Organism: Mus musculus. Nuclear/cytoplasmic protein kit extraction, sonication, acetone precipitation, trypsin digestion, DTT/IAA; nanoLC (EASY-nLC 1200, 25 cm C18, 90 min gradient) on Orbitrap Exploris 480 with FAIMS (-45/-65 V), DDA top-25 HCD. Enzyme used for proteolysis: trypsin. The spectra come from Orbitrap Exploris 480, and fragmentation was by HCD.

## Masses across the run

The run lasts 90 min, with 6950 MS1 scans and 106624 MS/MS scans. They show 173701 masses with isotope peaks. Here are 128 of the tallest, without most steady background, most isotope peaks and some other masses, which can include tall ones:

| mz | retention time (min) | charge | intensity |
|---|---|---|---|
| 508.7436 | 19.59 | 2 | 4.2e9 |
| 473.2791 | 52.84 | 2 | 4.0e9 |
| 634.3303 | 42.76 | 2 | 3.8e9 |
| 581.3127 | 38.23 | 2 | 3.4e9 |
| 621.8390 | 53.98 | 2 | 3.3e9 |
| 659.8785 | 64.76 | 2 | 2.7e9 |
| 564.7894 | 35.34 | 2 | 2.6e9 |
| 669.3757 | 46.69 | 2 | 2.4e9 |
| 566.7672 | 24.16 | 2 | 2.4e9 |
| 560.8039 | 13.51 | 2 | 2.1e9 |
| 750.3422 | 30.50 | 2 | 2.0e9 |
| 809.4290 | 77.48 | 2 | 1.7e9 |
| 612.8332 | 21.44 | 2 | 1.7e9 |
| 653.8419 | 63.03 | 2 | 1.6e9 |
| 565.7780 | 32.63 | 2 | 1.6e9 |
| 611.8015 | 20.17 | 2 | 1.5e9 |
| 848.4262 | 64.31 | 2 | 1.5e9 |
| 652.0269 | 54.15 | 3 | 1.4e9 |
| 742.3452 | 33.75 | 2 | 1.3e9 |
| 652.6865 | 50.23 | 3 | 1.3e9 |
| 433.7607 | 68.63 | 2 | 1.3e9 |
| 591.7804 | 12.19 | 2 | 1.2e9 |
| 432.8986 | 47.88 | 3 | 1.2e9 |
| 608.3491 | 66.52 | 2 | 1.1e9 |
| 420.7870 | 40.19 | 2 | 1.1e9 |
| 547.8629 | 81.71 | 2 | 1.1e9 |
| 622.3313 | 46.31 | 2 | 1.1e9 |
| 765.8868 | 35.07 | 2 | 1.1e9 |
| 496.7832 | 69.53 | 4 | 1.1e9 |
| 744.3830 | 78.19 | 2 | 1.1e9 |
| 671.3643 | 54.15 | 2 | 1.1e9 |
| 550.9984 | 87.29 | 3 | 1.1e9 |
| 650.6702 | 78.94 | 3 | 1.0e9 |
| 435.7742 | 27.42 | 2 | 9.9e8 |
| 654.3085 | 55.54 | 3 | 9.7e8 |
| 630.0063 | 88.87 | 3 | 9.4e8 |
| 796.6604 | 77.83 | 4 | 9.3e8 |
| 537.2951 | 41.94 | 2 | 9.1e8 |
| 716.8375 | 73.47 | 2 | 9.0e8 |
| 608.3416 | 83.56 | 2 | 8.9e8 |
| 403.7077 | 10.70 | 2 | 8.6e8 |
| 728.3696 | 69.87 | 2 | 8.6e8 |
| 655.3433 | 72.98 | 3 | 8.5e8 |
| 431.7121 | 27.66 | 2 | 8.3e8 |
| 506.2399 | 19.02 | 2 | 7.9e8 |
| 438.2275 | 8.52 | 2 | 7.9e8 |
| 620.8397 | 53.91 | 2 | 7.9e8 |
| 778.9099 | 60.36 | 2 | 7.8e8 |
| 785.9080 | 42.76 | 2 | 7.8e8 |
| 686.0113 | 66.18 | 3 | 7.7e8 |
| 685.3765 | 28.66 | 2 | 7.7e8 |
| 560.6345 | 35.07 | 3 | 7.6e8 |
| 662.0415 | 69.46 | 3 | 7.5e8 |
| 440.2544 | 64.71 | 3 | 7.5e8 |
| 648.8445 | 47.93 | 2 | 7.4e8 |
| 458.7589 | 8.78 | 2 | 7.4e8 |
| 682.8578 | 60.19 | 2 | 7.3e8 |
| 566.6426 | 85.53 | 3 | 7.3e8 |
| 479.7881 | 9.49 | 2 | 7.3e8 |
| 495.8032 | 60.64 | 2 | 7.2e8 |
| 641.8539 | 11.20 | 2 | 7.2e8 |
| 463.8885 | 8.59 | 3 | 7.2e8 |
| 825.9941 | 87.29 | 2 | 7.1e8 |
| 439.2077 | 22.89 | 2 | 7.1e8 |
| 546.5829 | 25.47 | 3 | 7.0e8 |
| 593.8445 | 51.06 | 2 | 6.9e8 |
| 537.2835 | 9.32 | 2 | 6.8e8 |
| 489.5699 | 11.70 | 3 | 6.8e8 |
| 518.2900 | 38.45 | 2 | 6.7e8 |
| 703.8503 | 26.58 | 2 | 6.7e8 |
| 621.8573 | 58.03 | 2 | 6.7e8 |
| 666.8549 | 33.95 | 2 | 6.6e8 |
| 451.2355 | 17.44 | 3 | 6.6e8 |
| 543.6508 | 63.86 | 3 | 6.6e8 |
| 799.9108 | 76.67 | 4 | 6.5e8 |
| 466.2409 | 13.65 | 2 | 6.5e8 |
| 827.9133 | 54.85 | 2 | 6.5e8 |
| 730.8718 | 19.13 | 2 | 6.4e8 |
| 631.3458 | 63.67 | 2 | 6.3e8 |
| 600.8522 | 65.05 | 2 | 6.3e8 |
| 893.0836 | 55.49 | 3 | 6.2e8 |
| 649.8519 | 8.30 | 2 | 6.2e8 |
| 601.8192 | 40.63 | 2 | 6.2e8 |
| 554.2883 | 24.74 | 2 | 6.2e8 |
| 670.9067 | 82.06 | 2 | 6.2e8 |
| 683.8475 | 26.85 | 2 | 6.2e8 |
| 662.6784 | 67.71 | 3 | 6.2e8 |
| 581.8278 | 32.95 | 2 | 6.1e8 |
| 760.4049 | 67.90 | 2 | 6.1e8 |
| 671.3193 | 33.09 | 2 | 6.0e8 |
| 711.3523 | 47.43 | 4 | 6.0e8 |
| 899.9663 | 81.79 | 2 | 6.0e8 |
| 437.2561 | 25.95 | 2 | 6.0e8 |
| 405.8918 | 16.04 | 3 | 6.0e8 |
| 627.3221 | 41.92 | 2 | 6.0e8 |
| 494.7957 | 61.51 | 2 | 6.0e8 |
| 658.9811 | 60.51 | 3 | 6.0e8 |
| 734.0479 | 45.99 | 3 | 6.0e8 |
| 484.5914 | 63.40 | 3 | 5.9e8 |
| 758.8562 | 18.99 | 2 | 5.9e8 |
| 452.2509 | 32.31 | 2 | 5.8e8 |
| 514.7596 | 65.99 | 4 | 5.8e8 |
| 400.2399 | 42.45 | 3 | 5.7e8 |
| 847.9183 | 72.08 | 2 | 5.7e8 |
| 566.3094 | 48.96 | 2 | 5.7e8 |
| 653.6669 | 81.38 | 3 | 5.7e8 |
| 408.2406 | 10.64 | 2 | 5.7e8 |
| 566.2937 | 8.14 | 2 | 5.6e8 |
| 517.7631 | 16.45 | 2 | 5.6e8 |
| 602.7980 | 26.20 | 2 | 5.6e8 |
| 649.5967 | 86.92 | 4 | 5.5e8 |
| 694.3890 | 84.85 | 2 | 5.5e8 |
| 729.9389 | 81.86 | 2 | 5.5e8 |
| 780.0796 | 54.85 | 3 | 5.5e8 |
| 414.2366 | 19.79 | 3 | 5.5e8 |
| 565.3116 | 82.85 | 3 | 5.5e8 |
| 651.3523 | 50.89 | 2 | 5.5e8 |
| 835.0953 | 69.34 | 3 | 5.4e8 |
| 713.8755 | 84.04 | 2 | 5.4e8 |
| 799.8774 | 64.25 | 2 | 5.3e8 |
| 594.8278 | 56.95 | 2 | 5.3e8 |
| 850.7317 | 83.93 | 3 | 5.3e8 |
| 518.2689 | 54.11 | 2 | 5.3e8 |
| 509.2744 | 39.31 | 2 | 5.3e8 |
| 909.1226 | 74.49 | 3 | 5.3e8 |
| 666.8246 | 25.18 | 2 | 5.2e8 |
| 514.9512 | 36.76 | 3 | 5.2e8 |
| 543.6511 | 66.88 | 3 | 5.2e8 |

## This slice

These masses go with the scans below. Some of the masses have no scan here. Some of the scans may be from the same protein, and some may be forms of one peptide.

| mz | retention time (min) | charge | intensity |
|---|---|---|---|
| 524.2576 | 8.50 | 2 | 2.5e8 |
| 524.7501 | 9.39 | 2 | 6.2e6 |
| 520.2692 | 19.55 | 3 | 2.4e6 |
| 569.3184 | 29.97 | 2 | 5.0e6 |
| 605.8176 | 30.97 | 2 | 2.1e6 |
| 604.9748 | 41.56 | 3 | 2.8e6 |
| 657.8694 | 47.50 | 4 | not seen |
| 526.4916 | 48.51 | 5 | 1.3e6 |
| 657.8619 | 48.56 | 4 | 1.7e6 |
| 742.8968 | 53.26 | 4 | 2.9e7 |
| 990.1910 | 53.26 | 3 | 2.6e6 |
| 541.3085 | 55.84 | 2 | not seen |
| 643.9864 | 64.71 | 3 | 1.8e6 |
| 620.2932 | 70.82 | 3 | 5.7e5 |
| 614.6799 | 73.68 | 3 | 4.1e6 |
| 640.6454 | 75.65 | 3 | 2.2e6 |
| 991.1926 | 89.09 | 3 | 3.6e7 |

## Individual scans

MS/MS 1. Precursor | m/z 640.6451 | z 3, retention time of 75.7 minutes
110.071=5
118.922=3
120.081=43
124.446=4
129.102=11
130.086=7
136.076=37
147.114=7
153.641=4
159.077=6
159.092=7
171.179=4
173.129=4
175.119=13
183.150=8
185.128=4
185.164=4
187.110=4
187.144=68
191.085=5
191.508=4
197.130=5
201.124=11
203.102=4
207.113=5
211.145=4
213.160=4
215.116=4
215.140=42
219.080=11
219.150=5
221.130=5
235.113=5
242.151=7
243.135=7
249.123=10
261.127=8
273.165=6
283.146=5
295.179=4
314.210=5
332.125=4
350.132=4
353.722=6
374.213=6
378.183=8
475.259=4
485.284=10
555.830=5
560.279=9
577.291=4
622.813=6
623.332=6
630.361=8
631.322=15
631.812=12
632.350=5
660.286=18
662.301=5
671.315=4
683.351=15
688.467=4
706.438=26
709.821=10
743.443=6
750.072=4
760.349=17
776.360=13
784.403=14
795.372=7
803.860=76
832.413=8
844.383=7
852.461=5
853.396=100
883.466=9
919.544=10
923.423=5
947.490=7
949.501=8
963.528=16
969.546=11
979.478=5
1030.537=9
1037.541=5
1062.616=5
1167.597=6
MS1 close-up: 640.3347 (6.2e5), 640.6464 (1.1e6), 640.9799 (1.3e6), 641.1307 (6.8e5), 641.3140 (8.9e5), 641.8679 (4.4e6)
Candidate peptides: unidentified

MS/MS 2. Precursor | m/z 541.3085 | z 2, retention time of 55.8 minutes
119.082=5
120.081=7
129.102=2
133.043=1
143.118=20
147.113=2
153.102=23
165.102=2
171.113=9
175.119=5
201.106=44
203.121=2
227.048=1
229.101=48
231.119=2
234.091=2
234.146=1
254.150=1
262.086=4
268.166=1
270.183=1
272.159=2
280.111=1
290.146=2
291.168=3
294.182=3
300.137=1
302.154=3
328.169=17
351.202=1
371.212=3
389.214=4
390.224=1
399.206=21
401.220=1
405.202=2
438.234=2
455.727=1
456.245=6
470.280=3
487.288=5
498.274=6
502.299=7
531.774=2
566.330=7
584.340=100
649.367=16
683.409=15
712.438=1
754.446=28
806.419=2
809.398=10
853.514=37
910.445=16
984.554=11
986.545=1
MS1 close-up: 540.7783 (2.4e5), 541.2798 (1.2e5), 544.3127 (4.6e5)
Candidate peptides:
- PMVAVPPVGSK (firm)
Protein: Ribosome-binding protein 1 (Rrbp1, Q99PL5)
Peak identities: 584.34 = y6+, 229.10 = b2+, 201.11 = a2+, 853.51 = y9+, 754.45 = y8+, 399.21 = b4+, 143.12 = int(VA-CO), 328.17 = b3+, 683.41 = y7+, 984.55 = y10+, 171.11 = int(VA), 566.33 = y6-H2O+, 498.27 = b5+, 487.29 = y5+, 371.21 = a4+, 294.18 = int(VPP), 291.17 = y3+, 470.28 = a5+, 302.15 = int(MVA), 147.11 = y1+, 129.10 = y1-H2O+, 438.23 = int(PPVGS), 351.20 = int(PPVG), 270.18 = int(VAV), 254.15 = int(PVG), 268.17 = int(AVP), 234.15 = y2+, 401.22 = int(MVAV)

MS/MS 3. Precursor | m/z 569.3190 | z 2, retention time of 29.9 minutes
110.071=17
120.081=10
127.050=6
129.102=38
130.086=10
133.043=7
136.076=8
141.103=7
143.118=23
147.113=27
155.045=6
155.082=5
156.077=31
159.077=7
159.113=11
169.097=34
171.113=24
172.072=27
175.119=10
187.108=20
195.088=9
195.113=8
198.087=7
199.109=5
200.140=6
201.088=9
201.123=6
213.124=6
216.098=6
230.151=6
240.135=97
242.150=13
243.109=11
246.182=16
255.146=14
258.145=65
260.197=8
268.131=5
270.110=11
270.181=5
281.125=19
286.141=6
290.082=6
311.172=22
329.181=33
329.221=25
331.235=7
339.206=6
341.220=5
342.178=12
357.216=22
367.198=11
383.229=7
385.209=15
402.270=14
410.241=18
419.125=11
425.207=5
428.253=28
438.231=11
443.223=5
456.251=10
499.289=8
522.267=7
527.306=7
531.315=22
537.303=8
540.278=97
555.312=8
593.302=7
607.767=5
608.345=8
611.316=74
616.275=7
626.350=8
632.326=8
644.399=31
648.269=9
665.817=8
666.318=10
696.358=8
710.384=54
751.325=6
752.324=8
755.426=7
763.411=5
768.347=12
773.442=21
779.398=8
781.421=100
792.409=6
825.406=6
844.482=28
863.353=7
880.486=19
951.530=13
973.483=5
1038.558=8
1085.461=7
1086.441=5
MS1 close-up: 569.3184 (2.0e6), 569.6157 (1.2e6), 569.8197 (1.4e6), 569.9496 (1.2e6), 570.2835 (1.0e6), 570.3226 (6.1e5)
Candidate peptides:
- VSAVAVAPTSVH (firm)
Protein: Ribosome-binding protein 1 (Rrbp1, Q99PL5)
Peak identities: 781.42 = y8+, 240.14 = b3-H2O+, 540.28 = y5+, 611.32 = y6+, 258.15 = b3+, 710.38 = y7+, 169.10 = b2-H2O+, 329.18 = int(SAVA), 156.08 = y1+, 428.25 = b5+, 329.22 = a4+, 171.11 = int(AV), 143.12 = int(AV-CO), 357.22 = b4+, 187.11 = b2+, 880.49 = y9+, 410.24 = b5-H2O+, 110.07 = Imm-H, 385.21 = int(PTSV), 255.15 = y2+, 242.15 = int(AVA), 951.53 = y10+, 342.18 = y3+, 159.11 = a2+, 1038.56 = y11+, 522.27 = y5-H2O+, 593.30 = y6-H2O+, 159.08 = int(SA), 286.14 = int(PTS), 230.15 = a3+, 339.21 = b4-H2O+, 763.41 = y8-H2O+, 341.22 = int(AVAV), 268.13 = int(PTS-H2O), 270.18 = int(VAV), 443.22 = y4+, 199.11 = int(PT)

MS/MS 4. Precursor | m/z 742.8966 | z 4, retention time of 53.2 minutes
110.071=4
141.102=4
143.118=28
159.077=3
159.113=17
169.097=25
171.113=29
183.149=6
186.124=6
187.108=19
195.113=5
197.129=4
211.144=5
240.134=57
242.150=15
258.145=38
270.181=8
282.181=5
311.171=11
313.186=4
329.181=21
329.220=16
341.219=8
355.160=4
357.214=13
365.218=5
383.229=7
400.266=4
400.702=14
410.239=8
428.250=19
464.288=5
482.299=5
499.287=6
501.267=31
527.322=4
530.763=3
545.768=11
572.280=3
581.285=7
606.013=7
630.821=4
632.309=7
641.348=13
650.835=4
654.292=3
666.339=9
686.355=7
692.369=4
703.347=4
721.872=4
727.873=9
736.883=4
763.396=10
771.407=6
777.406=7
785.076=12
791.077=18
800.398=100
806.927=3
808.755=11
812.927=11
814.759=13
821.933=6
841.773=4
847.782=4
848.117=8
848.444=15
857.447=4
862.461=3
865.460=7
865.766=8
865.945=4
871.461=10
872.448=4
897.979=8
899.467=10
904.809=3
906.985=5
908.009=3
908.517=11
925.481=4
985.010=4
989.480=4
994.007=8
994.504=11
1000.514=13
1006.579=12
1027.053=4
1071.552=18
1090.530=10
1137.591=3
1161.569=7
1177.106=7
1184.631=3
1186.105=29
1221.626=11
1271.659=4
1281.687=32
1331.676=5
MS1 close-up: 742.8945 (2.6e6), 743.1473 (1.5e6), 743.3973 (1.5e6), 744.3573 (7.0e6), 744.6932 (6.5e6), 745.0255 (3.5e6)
Compared with scan 3, the neutral mass is about 1830.93 Da heavier. Recurring here: that scan's b2+, b3+, b4+ and b5+.
Candidate peptides:
- VSAVAVAPTSVHSSVGHTPIATVPAMPQEK (firm)
Protein: Ribosome-binding protein 1 (Rrbp1, Q99PL5)
Peak identities: 800.40 = y7+, 240.13 = b3-H2O+, 258.15 = b3+, 1281.69 = y12+, 501.27 = y4+, 171.11 = int(AV), 1186.11 = y23++, 143.12 = int(AV-CO), 169.10 = b2-H2O+, 329.18 = int(SAVA), 187.11 = b2+, 428.25 = b5+, 791.08 = y23+++, 1071.55 = y10+, 159.11 = a2+, 329.22 = a4+, 242.15 = int(AVA), 848.44 = y25+++ 2nd isotope, 400.70 = y7++, 814.76 = y24+++, 1000.51 = y9+, 641.35 = y12++, 357.21 = b4+, 994.50 = y19++ isotope, 1221.63 = y24++, 899.47 = y8+, 871.46 = y26+++, 848.12 = y25+++ isotope, 410.24 = b5-H2O+, 994.01 = y19++, 341.22 = int(AVAV), 270.18 = int(VAV), 1177.11 = y23-H2O++, 632.31 = y5+, 383.23 = int(TPIA), 183.15 = int(PI-CO), 482.30 = int(PIATV), 282.18 = int(PIA), 211.14 = int(PI), 527.32 = b6+, 197.13 = int(VP), 110.07 = Imm-H, 847.78 = y25+++, 355.16 = int(PQE), 925.48 = y18++, 703.35 = y6+, 159.08 = int(SA), 1137.59 = y22++, 654.29 = int(PAMPQE), 1184.63 = y11+

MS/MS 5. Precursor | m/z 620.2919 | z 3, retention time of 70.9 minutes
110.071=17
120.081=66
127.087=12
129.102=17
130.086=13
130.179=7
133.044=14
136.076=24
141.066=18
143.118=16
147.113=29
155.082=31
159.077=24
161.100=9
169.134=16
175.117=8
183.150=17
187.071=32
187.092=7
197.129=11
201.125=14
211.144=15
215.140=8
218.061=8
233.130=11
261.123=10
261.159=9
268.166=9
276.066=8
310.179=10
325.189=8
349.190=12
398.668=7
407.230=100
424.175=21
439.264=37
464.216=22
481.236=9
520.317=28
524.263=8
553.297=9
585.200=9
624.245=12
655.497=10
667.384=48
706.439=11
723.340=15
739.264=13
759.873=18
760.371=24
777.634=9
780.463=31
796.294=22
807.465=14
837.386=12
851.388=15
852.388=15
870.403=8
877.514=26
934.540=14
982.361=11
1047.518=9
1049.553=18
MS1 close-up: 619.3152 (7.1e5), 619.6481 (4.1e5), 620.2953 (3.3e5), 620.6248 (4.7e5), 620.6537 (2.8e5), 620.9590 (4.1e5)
Candidate peptides:
- GEPGPPDC(cam)DGPLFLPYK (good)
Protein: Ribosome-binding protein 1 (Rrbp1, Q99PL5)
Peak identities: 407.23 = y3+, 120.08 = Imm-F, 667.38 = y5+, 439.26 = y7++, 187.07 = b2+, 780.46 = y6+, 155.08 = int(PG), 147.11 = y1+, 520.32 = y4+, 877.51 = y7+, 159.08 = a2+, 760.37 = y13++ isotope, 136.08 = Imm-Y, 464.22 = int(PGPPD), 1049.55 = y9+, 759.87 = y13++, 183.15 = int(PL-CO), 129.10 = y1-H2O+, 211.14 = int(PL), 934.54 = y8+, 133.04 = Imm-C(cam), 130.09 = y1-NH3+, 624.25 = int(PGPPDC(cam)), 127.09 = int(PG-CO), 349.19 = int(PGPP), 233.13 = int(PY-CO), 982.36 = b10+, 261.12 = int(PY), 310.18 = y2+, 261.16 = int(LF), 585.20 = int(PPDC(cam)D), 268.17 = int(GPL), 276.07 = int(DC(cam))

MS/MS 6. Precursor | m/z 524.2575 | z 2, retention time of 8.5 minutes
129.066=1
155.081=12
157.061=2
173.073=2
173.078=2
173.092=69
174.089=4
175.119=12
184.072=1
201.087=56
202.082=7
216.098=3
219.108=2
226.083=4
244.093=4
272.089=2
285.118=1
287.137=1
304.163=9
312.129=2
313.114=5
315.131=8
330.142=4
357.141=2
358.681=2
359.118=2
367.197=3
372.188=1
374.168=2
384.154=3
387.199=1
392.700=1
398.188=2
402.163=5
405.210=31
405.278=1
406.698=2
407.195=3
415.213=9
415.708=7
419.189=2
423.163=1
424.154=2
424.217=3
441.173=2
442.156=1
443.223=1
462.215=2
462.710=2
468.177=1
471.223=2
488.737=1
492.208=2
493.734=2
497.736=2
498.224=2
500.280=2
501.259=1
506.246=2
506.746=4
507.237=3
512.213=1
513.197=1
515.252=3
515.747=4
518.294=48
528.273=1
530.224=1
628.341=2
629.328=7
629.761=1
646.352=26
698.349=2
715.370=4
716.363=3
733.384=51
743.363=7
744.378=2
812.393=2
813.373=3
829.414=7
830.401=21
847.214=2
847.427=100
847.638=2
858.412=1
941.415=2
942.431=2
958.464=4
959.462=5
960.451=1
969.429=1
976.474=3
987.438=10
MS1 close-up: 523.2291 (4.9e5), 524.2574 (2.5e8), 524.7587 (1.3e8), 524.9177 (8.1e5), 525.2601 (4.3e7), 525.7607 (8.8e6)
Candidate peptides:
- AENSQLTER (firm)
Protein: Ribosome-binding protein 1 (Rrbp1, Q99PL5)
Peak identities: 847.43 = y7+, 173.09 = a2+, 201.09 = b2+, 733.38 = y6+, 518.29 = y4+, 405.21 = y3+, 646.35 = y5+, 830.40 = y7-NH3+, 175.12 = y1+, 304.16 = y2+, 415.21 = y7-H2O++, 315.13 = b3+, 202.08 = int(NS), 829.41 = y7-H2O+, 629.33 = y5-NH3+, 415.71 = y7-NH3++, 402.16 = b4+, 330.14 = int(NSQ), 958.46 = y8-H2O+, 226.08 = int(EN-H2O), 515.75 = precursor-NH3++, 244.09 = int(EN), 715.37 = y6-H2O+, 174.09 = int(NS-CO), 216.10 = int(SQ), 976.47 = y8+, 367.20 = y6++, 424.22 = y7++, 716.36 = y6-NH3+, 515.25 = precursor-H2O++, 384.15 = b4-H2O+, 358.68 = y6-NH3++, 628.34 = y5-H2O+, 312.13 = int(NSQ-H2O), 374.17 = a4+, 500.28 = y4-H2O+, 443.22 = int(NSQL), 530.22 = b5+, 184.07 = int(NS-H2O), 513.20 = b5-NH3+, 512.21 = b5-H2O+, 387.20 = y3-H2O+, 488.74 = y8++, 287.14 = a3+

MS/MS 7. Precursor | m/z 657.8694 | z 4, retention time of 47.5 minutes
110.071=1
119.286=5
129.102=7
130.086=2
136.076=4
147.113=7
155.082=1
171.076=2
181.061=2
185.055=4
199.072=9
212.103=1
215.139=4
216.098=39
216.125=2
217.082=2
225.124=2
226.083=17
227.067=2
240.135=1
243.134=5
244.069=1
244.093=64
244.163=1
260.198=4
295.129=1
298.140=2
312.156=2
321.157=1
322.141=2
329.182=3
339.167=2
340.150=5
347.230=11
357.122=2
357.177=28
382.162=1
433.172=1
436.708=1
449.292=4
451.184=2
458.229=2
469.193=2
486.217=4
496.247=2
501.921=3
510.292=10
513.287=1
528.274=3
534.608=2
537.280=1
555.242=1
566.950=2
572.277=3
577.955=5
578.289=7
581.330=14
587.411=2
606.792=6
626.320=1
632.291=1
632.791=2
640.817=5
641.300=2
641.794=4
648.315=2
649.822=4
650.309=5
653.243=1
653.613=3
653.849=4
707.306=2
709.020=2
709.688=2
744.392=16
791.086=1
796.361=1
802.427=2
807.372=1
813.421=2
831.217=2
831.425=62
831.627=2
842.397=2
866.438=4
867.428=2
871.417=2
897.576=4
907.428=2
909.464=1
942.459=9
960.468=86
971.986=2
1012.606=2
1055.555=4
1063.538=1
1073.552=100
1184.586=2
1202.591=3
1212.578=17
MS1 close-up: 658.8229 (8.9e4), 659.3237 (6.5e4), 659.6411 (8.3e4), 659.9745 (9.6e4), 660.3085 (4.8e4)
Candidate peptides:
- KEEKPN(deam)GKIPEHDLDPNVTIILK (speculative)
- KEEKPNGKIPEHDLDPNVTIILK as its M+1 isotope (speculative)
The 1 Da shift has two readings: isotope or deamidation.
Protein: Ribosome-binding protein 1 (Rrbp1, Q99PL5), if the peptide is right
Peak identities (best match): 578.29 = b15+++ isotope, 129.10 = y1-H2O+, 147.11 = y1+, 577.96 = b15+++, 897.58 = y8+, 449.29 = y8++, 260.20 = y2+, 866.44 = b15++, 653.61 = precursor-NH3++++, 501.92 = b13+++, 587.41 = y5+, 648.32 = b17+++, 802.43 = y14++, 130.09 = y1-NH3+, 1012.61 = y9+, 971.99 = b17++, 626.32 = b11++, 1063.54 = b19-NH3++, 513.29 = b9++, 791.09 = y21+++, 110.07 = Imm-H, 240.14 = b2-H2O+

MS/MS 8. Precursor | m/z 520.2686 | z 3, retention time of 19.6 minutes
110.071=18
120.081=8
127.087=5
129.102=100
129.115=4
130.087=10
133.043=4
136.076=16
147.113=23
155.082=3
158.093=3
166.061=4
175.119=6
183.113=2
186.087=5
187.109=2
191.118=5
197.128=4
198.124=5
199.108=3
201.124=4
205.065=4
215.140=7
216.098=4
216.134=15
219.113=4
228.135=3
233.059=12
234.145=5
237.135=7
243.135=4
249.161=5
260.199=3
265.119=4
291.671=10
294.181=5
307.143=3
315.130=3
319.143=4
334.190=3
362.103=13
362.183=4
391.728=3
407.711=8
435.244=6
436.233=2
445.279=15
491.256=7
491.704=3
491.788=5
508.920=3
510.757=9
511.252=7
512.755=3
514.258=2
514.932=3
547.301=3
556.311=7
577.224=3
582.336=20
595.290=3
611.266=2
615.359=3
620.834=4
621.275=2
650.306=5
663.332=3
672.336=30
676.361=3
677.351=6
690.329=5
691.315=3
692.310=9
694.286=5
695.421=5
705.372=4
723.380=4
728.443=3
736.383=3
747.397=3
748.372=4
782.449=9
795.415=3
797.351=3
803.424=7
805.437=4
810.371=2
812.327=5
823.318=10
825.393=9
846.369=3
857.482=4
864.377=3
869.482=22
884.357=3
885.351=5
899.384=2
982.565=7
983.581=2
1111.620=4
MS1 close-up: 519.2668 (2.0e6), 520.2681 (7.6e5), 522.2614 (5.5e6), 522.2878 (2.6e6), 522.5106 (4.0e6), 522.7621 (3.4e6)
Candidate peptides:
- SKCEELSSLHGQLK (firm)
Protein: Ribosome-binding protein 1 (Rrbp1, Q99PL5)
Peak identities: 129.10 = y1-H2O+, 672.34 = y12++, 147.11 = y1+, 869.48 = y8+, 582.34 = y5+, 110.07 = Imm-H, 445.28 = y4+, 216.13 = b2+, 362.10 = int(CEE), 291.67 = y5++, 130.09 = y1-NH3+, 782.45 = y7+, 556.31 = y10++, 491.26 = y13+++, 982.57 = y9+, 435.24 = y8++, 198.12 = b2-H2O+, 650.31 = b12++, 695.42 = y6+, 491.79 = y9++, 1111.62 = y10+, 620.83 = y11++, 319.14 = b3+, 577.22 = b5+, 663.33 = y12-H2O++, 391.73 = y7++, 864.38 = b8+, 260.20 = y2+, 199.11 = b2-NH3+, 547.30 = y10-H2O++, 736.38 = y13++, 846.37 = b8-H2O+, 436.23 = int(LHGQ), 514.26 = precursor-H2O+++

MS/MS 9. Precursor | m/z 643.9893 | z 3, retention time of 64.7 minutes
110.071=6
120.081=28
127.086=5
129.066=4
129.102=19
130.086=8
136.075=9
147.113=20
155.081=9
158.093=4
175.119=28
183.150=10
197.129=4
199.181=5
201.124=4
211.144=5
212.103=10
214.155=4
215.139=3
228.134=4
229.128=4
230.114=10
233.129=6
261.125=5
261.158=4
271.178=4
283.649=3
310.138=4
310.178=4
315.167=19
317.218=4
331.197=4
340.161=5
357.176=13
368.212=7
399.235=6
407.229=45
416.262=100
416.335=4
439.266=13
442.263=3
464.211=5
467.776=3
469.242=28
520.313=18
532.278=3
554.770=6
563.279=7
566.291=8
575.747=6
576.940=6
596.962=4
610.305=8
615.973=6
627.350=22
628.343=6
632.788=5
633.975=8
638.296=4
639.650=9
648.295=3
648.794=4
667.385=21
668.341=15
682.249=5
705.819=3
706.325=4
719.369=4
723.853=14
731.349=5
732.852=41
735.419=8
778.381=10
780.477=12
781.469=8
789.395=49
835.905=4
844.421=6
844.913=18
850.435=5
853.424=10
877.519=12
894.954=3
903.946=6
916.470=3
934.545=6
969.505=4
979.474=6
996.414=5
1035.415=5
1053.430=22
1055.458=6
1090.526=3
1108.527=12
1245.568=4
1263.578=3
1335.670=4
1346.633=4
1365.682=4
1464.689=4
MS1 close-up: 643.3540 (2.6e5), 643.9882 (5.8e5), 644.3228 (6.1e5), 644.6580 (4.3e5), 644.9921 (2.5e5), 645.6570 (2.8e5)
Compared with scan 5, the neutral mass is about 71.09 Da heavier. Shared peaks include scan 5's y2+, y3+, y4+, y5+, y6+, y7+, y7++ and y8+. Shifted by that mass: scan 5's b10+ to 1053.43 (b11+ here).
Candidate peptides:
- KGEPGPPDCDGPLFLPYK (firm)
Protein: Ribosome-binding protein 1 (Rrbp1, Q99PL5)
Peak identities: 407.23 = y3+, 120.08 = Imm-F, 469.24 = b5+, 1053.43 = b11+, 667.39 = y5+, 147.11 = y1+, 315.17 = b3+, 129.10 = y1-H2O+, 520.31 = y4+, 439.27 = y7++, 877.52 = y7+, 780.48 = y6+, 778.38 = b8+, 136.08 = Imm-Y, 566.29 = b6+, 130.09 = y1-NH3+, 934.55 = y8+, 575.75 = b12++, 731.35 = y13++, 996.41 = b10+, 1035.42 = b11-H2O+, 310.14 = int(PPD), 1245.57 = b13-H2O+, 310.18 = y2+, 1346.63 = y12-H2O+, 706.33 = b14++ isotope, 1263.58 = b13+, 705.82 = b14++, 467.78 = y8++, 283.65 = b6++

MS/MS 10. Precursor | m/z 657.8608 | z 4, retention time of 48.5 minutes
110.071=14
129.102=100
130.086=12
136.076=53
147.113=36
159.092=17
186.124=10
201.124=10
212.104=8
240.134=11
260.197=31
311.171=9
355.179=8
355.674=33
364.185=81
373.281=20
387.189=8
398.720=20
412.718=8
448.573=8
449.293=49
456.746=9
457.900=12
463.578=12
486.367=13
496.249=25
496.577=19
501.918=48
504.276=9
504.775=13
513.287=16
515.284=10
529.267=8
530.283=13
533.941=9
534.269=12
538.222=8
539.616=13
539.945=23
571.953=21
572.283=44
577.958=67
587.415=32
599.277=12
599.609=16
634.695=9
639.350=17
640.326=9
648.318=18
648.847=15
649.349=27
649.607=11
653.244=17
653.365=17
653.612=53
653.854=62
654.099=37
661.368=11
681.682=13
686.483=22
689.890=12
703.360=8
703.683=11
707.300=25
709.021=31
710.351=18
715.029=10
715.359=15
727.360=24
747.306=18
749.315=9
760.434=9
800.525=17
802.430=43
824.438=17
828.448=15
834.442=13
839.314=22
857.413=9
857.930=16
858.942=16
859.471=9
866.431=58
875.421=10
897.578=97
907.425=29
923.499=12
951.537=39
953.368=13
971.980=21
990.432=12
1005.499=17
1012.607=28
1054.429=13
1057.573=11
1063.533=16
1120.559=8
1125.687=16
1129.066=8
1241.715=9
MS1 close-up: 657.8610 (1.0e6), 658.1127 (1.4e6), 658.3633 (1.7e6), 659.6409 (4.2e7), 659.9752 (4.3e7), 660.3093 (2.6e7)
Candidate peptides:
- KEEKPN(deam)GKIPEHDLDPNVTIILK (firm)
Protein: Ribosome-binding protein 1 (Rrbp1, Q99PL5)
Peak identities: 129.10 = y1-H2O+, 897.58 = y8+, 364.19 = b6++, 577.96 = b15+++, 866.43 = b15++, 653.61 = precursor-NH3++++, 449.29 = y8++, 501.92 = b13+++, 951.54 = y17++, 147.11 = y1+, 355.67 = b6-NH3++, 587.42 = y5+, 260.20 = y2+, 1012.61 = y9+, 707.30 = int(PEHDLD), 727.36 = b6+, 539.95 = b14+++ isotope, 686.48 = y6+, 971.98 = b17++, 373.28 = y3+, 648.32 = b17+++, 800.53 = y7+, 653.37 = precursor-H2O++++, 1063.53 = b19-NH3++, 1125.69 = y10+, 513.29 = b9++, 715.36 = b19+++ isotope, 110.07 = Imm-H, 539.62 = b14+++, 504.78 = b9-NH3++, 486.37 = y4+, 130.09 = y1-NH3+, 463.58 = b12+++, 240.13 = b2-H2O+, 1057.57 = y19++, 186.12 = int(GK), 201.12 = int(VT), 715.03 = b19+++, 515.28 = b4+, 311.17 = int(PNV), 456.75 = b8++, 504.28 = b9-H2O++, 634.70 = y17+++, 387.19 = b3+, 355.18 = b6-H2O++, 212.10 = int(PN)

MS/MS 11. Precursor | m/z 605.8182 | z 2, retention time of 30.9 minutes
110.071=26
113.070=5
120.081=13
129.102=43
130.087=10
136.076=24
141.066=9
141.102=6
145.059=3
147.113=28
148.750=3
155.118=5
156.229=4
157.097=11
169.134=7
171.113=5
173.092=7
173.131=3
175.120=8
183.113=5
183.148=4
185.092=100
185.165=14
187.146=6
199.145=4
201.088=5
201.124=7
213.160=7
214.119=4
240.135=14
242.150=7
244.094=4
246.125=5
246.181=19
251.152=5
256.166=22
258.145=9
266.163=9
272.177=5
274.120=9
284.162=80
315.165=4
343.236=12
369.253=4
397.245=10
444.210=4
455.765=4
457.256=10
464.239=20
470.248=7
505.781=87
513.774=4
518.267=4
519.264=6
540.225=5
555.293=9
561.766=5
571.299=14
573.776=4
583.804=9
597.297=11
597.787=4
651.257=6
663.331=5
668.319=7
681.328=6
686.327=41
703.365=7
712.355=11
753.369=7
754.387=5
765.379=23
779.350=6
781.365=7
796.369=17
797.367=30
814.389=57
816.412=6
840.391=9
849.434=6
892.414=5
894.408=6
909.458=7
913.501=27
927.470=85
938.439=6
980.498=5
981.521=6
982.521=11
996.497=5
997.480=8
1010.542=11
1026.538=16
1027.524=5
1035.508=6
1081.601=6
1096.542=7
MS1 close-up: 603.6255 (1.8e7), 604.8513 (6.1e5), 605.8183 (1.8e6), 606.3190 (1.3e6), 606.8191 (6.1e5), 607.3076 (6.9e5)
Candidate peptides:
- (+26)-TGVIQDTWHK (fair)
Protein: Ribosome-binding protein 1 (Rrbp1, Q99PL5), if the peptide is right
Peak identities: 185.09 = b2+, 284.16 = b3+, 814.39 = y6+, 129.10 = y1-H2O+, 686.33 = y5+, 797.37 = y6-NH3+, 147.11 = y1+, 110.07 = Imm-H, 256.17 = a3+, 464.24 = y7++, 796.37 = y6-H2O+, 1026.54 = y8+, 571.30 = y4+, 185.17 = int(VI-CO), 157.10 = a2+, 597.30 = precursor-NH3++, 397.25 = b4+, 130.09 = y1-NH3+, 266.16 = y2-H2O+, 213.16 = int(VI), 470.25 = y3+, 242.15 = int(IQ), 668.32 = y5-H2O+, 513.77 = y8++, 369.25 = a4+, 244.09 = int(QD)

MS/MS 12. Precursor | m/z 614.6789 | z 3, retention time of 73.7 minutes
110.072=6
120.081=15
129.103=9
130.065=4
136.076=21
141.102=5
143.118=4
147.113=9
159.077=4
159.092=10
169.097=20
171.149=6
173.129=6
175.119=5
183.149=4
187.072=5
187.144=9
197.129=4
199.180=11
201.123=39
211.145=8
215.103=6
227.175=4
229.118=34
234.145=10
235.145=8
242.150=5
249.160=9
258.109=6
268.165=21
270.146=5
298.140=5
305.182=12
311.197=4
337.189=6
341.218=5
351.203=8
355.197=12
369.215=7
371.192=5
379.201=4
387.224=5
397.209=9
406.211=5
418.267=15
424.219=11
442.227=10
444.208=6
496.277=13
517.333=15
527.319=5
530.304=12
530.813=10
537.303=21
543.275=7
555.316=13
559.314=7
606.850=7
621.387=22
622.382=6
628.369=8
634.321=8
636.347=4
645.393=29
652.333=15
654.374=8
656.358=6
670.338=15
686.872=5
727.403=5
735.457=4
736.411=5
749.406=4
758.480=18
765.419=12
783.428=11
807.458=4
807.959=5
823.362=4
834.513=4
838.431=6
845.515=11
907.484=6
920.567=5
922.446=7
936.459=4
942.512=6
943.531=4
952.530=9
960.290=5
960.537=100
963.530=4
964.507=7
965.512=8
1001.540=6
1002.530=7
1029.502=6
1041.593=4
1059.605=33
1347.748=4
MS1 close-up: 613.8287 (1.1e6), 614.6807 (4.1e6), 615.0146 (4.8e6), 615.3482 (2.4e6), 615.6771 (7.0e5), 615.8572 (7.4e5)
Candidate peptides:
- VEPAVSSIVN(deam)SIQVLASK (firm)
Protein: Ribosome-binding protein 1 (Rrbp1, Q99PL5)
Peak identities: 960.54 = y9+, 201.12 = a2+, 229.12 = b2+, 1059.61 = y10+, 645.39 = y6+, 268.17 = int(PAV), 169.10 = int(PA), 758.48 = y7+, 418.27 = y4+, 670.34 = b7+, 517.33 = y5+, 652.33 = b7-H2O+, 555.32 = int(PAVSSI), 496.28 = b5+, 765.42 = b8-H2O+, 355.20 = int(PAVS), 530.30 = y10++, 305.18 = y3+, 783.43 = b8+, 845.52 = y8+, 442.23 = int(PAVSS), 234.15 = y2+, 147.11 = y1+, 129.10 = y1-H2O+, 397.21 = b4+, 628.37 = y6-NH3+, 369.22 = a4+, 215.10 = int(VN(deam)), 444.21 = int(N(deam)SIQ), 141.10 = int(PA-CO), 298.14 = int(EPA), 807.96 = y16++ isotope, 242.15 = int(IQ), 341.22 = int(IQV), 387.22 = int(VSSI), 379.20 = b4-H2O+, 159.08 = int(AS), 1041.59 = y10-H2O+, 807.46 = y16++

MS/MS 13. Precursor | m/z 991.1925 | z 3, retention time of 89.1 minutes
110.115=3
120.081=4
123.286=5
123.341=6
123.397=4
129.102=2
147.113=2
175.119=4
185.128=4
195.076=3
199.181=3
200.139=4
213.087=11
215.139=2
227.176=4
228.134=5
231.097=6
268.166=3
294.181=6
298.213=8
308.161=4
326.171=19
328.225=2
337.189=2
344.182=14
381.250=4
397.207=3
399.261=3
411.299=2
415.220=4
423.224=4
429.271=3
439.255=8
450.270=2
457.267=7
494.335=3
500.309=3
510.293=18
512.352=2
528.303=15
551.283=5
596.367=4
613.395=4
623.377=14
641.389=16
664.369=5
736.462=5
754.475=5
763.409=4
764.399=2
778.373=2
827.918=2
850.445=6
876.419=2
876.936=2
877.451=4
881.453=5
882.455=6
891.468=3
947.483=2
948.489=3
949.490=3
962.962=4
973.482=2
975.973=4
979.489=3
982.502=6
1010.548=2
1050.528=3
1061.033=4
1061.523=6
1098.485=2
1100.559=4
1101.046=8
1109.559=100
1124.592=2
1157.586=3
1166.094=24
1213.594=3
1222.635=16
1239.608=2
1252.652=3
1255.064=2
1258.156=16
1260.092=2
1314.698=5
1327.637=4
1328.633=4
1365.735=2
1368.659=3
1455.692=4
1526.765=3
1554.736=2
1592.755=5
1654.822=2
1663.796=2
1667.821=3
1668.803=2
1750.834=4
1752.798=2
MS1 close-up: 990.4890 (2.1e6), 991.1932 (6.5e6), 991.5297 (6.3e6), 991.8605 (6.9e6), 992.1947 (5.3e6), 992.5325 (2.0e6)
Candidate peptides:
- ETLLALLPGLSISAHQNYAEWLQEFK (firm)
Protein: Ribosome-binding protein 1 (Rrbp1, Q99PL5)
Peak identities: 1109.56 = y19++, 1166.09 = y20++, 326.17 = b3-H2O+, 510.29 = b5-H2O+, 641.39 = b6+, 1258.16 = y22++, 1222.64 = y21++, 528.30 = b5+, 344.18 = b3+, 623.38 = b6-H2O+, 213.09 = b2-H2O+, 439.26 = b4-H2O+, 1101.05 = y19-NH3++, 298.21 = int(LLA), 457.27 = b4+, 231.10 = b2+, 850.45 = y6+, 294.18 = y2+, 1592.76 = y12+, 551.28 = y4+, 1314.70 = y23++, 736.46 = b7-H2O+, 664.37 = y5+, 754.48 = b7+, 1750.83 = y14+, 120.08 = Imm-F, 185.13 = int(LA), 613.40 = a6+, 1328.63 = y10+ isotope, 1455.69 = y11+, 975.97 = y16++, 1327.64 = y10+, 1061.03 = y18++, 423.22 = y3+, 227.18 = int(LL), 381.25 = int(LLPG), 199.18 = int(LL-CO), 1157.59 = y20-NH3++, 500.31 = a5+, 1050.53 = y8+, 1213.59 = y9+, 399.26 = int(TLLA), 979.49 = y7+, 268.17 = int(LPG), 429.27 = a4+, 215.14 = int(TL), 328.23 = int(TLL), 411.30 = int(LLAL), 147.11 = y1+, 129.10 = y1-H2O+, 1663.80 = y13+

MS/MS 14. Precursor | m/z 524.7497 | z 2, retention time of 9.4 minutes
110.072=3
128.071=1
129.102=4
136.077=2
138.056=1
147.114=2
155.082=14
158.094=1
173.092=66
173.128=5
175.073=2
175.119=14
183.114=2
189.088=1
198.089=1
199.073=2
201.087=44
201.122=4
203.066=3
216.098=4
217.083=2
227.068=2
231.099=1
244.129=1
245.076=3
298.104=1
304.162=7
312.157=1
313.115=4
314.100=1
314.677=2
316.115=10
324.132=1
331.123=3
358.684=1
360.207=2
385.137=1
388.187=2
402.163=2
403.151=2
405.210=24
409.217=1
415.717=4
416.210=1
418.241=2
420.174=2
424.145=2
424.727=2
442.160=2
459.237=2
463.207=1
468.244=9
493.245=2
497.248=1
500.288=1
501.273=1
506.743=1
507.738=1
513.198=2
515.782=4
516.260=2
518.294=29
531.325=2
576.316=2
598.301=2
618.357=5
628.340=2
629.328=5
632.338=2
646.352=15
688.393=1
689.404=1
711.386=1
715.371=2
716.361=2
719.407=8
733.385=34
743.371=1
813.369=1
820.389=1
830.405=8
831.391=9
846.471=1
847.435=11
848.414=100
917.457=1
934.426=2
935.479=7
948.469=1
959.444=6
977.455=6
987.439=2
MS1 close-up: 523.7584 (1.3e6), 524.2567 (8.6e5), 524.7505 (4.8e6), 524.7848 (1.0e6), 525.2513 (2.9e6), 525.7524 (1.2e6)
Against scan 6, this peptide measures about 0.98 Da heavier. Recurring here: that scan's b2+, y1+, y2+, y3+, y4+, y5+ and y6+. Moved by the same mass: scan 6's b3+ to 316.12, b4+ to 403.15, y7+ to 848.41, y8+ to 977.46.
Candidate peptides:
- AEN(deam)SQLTER (firm)
Protein: Ribosome-binding protein 1 (Rrbp1, Q99PL5)
Peak identities: 848.41 = y7+, 173.09 = a2+, 201.09 = b2+, 733.39 = y6+, 518.29 = y4+, 405.21 = y3+, 646.35 = y5+, 175.12 = y1+, 316.12 = b3+, 831.39 = y7-NH3+, 830.41 = y7-H2O+, 304.16 = y2+, 977.46 = y8+, 959.44 = y8-H2O+, 629.33 = y5-NH3+, 216.10 = int(SQ), 313.12 = int(N(deam)SQ-H2O), 245.08 = int(EN(deam)), 331.12 = int(N(deam)SQ), 203.07 = int(N(deam)S), 227.07 = int(EN(deam)-H2O), 403.15 = b4+, 388.19 = y3-NH3+, 716.36 = y6-NH3+, 628.34 = y5-H2O+, 217.08 = int(EN(deam)-CO), 513.20 = b5-H2O+, 175.07 = int(N(deam)S-CO), 715.37 = y6-H2O+, 314.68 = y5-H2O++, 358.68 = y6-NH3++, 500.29 = y4-H2O+, 231.10 = int(TE), 298.10 = b3-H2O+, 198.09 = int(SQ-H2O), 158.09 = y1-NH3+, 385.14 = b4-H2O+

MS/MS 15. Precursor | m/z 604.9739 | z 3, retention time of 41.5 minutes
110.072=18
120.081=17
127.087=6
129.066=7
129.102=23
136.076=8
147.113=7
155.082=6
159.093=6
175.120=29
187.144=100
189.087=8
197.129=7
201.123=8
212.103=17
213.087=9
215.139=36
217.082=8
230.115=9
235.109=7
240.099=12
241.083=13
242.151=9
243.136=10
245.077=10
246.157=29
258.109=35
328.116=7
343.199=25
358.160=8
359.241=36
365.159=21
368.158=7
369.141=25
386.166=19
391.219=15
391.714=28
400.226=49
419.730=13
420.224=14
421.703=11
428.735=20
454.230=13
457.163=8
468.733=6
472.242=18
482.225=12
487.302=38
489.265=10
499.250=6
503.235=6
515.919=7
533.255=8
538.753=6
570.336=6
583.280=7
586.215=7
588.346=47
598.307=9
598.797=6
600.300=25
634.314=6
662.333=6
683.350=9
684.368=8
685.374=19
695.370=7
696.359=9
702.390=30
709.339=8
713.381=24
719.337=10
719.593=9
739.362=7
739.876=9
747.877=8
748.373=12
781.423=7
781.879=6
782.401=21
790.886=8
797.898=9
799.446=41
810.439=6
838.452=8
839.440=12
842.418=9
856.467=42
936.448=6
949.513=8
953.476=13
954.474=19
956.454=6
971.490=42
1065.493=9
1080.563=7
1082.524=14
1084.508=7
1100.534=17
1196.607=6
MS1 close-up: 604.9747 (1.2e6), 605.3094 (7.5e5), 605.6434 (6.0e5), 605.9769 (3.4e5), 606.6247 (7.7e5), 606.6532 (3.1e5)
Candidate peptides:
- TLQEQLEN(deam)GPNTQLAR (firm)
Protein: Ribosome-binding protein 1 (Rrbp1, Q99PL5)
Peak identities: 187.14 = a2+, 400.23 = y7++, 588.35 = y5+, 971.49 = y9+, 856.47 = y8+, 799.45 = y7+, 487.30 = y4+, 359.24 = y3+, 215.14 = b2+, 258.11 = int(QE), 702.39 = y6+, 175.12 = y1+, 246.16 = y2+, 391.71 = y7-NH3++, 600.30 = b5+, 343.20 = b3+, 713.38 = b6+, 428.74 = y8++, 386.17 = int(QEQ), 685.37 = y6-NH3+, 954.47 = y9-NH3+, 472.24 = b4+, 212.10 = int(PN), 1100.53 = y10+, 391.22 = y7-H2O++, 420.22 = y8-NH3++, 1082.52 = y10-H2O+, 454.23 = b4-H2O+, 953.48 = y9-H2O+, 419.73 = y8-H2O++, 839.44 = y8-NH3+, 240.10 = int(QE-H2O), 243.14 = int(LE), 245.08 = int(EN(deam)), 696.36 = b6-NH3+, 230.12 = int(TQ), 598.31 = y11-H2O++, 842.42 = b7+, 242.15 = int(LQ), 217.08 = int(EN(deam)-CO), 358.16 = int(LEN(deam)), 838.45 = y8-H2O+, 790.89 = y14-H2O++, 583.28 = b5-NH3+, 197.13 = b2-H2O+, 368.16 = int(QEQ-H2O), 695.37 = b6-H2O+, 781.42 = y7-H2O+, 598.80 = y11-NH3++, 570.34 = y5-H2O+, 499.25 = int(LQEQ), 127.09 = int(GP-CO), 662.33 = y12-H2O++, 1196.61 = y11-NH3+, 155.08 = int(GP)

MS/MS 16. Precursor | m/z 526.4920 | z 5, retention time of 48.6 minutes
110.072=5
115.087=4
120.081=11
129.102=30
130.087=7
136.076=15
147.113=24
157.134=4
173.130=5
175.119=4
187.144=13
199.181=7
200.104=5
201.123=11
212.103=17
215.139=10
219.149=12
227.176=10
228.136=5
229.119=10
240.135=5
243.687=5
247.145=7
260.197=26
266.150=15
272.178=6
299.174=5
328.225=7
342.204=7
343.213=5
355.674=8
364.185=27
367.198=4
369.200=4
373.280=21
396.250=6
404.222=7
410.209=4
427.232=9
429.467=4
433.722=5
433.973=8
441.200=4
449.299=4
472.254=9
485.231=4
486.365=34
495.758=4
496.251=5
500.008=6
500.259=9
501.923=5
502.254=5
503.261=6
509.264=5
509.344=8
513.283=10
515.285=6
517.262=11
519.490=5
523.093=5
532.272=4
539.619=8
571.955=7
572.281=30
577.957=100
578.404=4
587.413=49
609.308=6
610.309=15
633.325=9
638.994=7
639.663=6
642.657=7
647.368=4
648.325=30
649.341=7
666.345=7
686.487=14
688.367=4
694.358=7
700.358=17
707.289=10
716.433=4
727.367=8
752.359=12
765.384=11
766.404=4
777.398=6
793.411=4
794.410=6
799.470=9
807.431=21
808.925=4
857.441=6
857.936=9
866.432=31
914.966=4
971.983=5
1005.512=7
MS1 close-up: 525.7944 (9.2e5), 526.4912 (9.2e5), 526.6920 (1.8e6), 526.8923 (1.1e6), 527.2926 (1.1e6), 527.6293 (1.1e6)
The same neutral mass as scan 10, in a different charge state and at about the same time. The peaks in common include scan 10's b17+++, y1+, y2+, y3+, y4+, y5+, y6+ and y8++.
Candidate peptides:
- KEEKPN(deam)GKIPEHDLDPNVTIILK (good)
Protein: Ribosome-binding protein 1 (Rrbp1, Q99PL5)
Peak identities: 577.96 = b15+++, 587.41 = y5+, 486.37 = y4+, 866.43 = b15++, 129.10 = y1-H2O+, 648.33 = b17+++, 364.19 = b6++, 260.20 = y2+, 147.11 = y1+, 373.28 = y3+, 212.10 = int(PN), 610.31 = b16+++, 686.49 = y6+, 187.14 = y3++, 201.12 = int(VT), 227.18 = int(II), 215.14 = int(TI), 229.12 = int(DL), 513.28 = b9++, 857.94 = b15-H2O++ isotope, 727.37 = b6+, 539.62 = b14+++, 355.67 = b6-NH3++, 328.23 = int(TII), 199.18 = int(II-CO), 130.09 = y1-NH3+, 857.44 = b15-H2O++, 515.29 = b4+, 502.25 = b13+++ isotope, 501.92 = b13+++, 971.98 = b17++, 240.14 = b2-H2O+, 523.09 = precursor-NH3^5, 173.13 = int(VT-CO), 110.07 = Imm-H, 243.69 = y4++, 914.97 = b16++, 449.30 = y8++, 808.93 = b14++, 441.20 = int(DLDP)

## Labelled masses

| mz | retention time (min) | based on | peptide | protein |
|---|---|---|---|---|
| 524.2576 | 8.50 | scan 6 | AENSQLTER | Rrbp1 |
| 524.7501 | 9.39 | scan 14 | AEN(deam)SQLTER | Rrbp1 |
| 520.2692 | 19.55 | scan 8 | SKCEELSSLHGQLK | Rrbp1 |
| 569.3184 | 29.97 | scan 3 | VSAVAVAPTSVH | Rrbp1 |
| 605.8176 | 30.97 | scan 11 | (+26)-TGVIQDTWHK (uncertain) | Rrbp1, if the peptide is right |
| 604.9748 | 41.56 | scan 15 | TLQEQLEN(deam)GPNTQLAR | Rrbp1 |
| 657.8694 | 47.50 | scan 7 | KEEKPN(deam)GKIPEHDLDPNVTIILK (only a guess) | Rrbp1, if the peptide is right |
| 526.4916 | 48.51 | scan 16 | KEEKPN(deam)GKIPEHDLDPNVTIILK | Rrbp1 |
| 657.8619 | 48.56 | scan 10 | KEEKPN(deam)GKIPEHDLDPNVTIILK | Rrbp1 |
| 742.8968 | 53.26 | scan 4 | VSAVAVAPTSVHSSVGHTPIATVPAMPQEK | Rrbp1 |
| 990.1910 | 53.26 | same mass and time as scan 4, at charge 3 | VSAVAVAPTSVHSSVGHTPIATVPAMPQEK | Rrbp1 |
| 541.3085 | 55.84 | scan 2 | PMVAVPPVGSK | Rrbp1 |
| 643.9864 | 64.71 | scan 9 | KGEPGPPDCDGPLFLPYK | Rrbp1 |
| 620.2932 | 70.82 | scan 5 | GEPGPPDC(cam)DGPLFLPYK | Rrbp1 |
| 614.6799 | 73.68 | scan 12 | VEPAVSSIVN(deam)SIQVLASK | Rrbp1 |
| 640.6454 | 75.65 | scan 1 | unassigned | - |
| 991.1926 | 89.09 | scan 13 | ETLLALLPGLSISAHQNYAEWLQEFK | Rrbp1 |

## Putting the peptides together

- Scans 2, 3, 4, 5, 6, 8, 9, 10, 12, 13, 14, 15 and 16: 11 peptides of Ribosome-binding protein 1 (Rrbp1, Q99PL5). These scans cover residues 75-97, 102-131, 149-166, 178-188, 837-854, 985-1000, 1134-1147, 1151-1159 and 1265-1290 of its 1605 residues. Scans 7 and 11 may belong here too.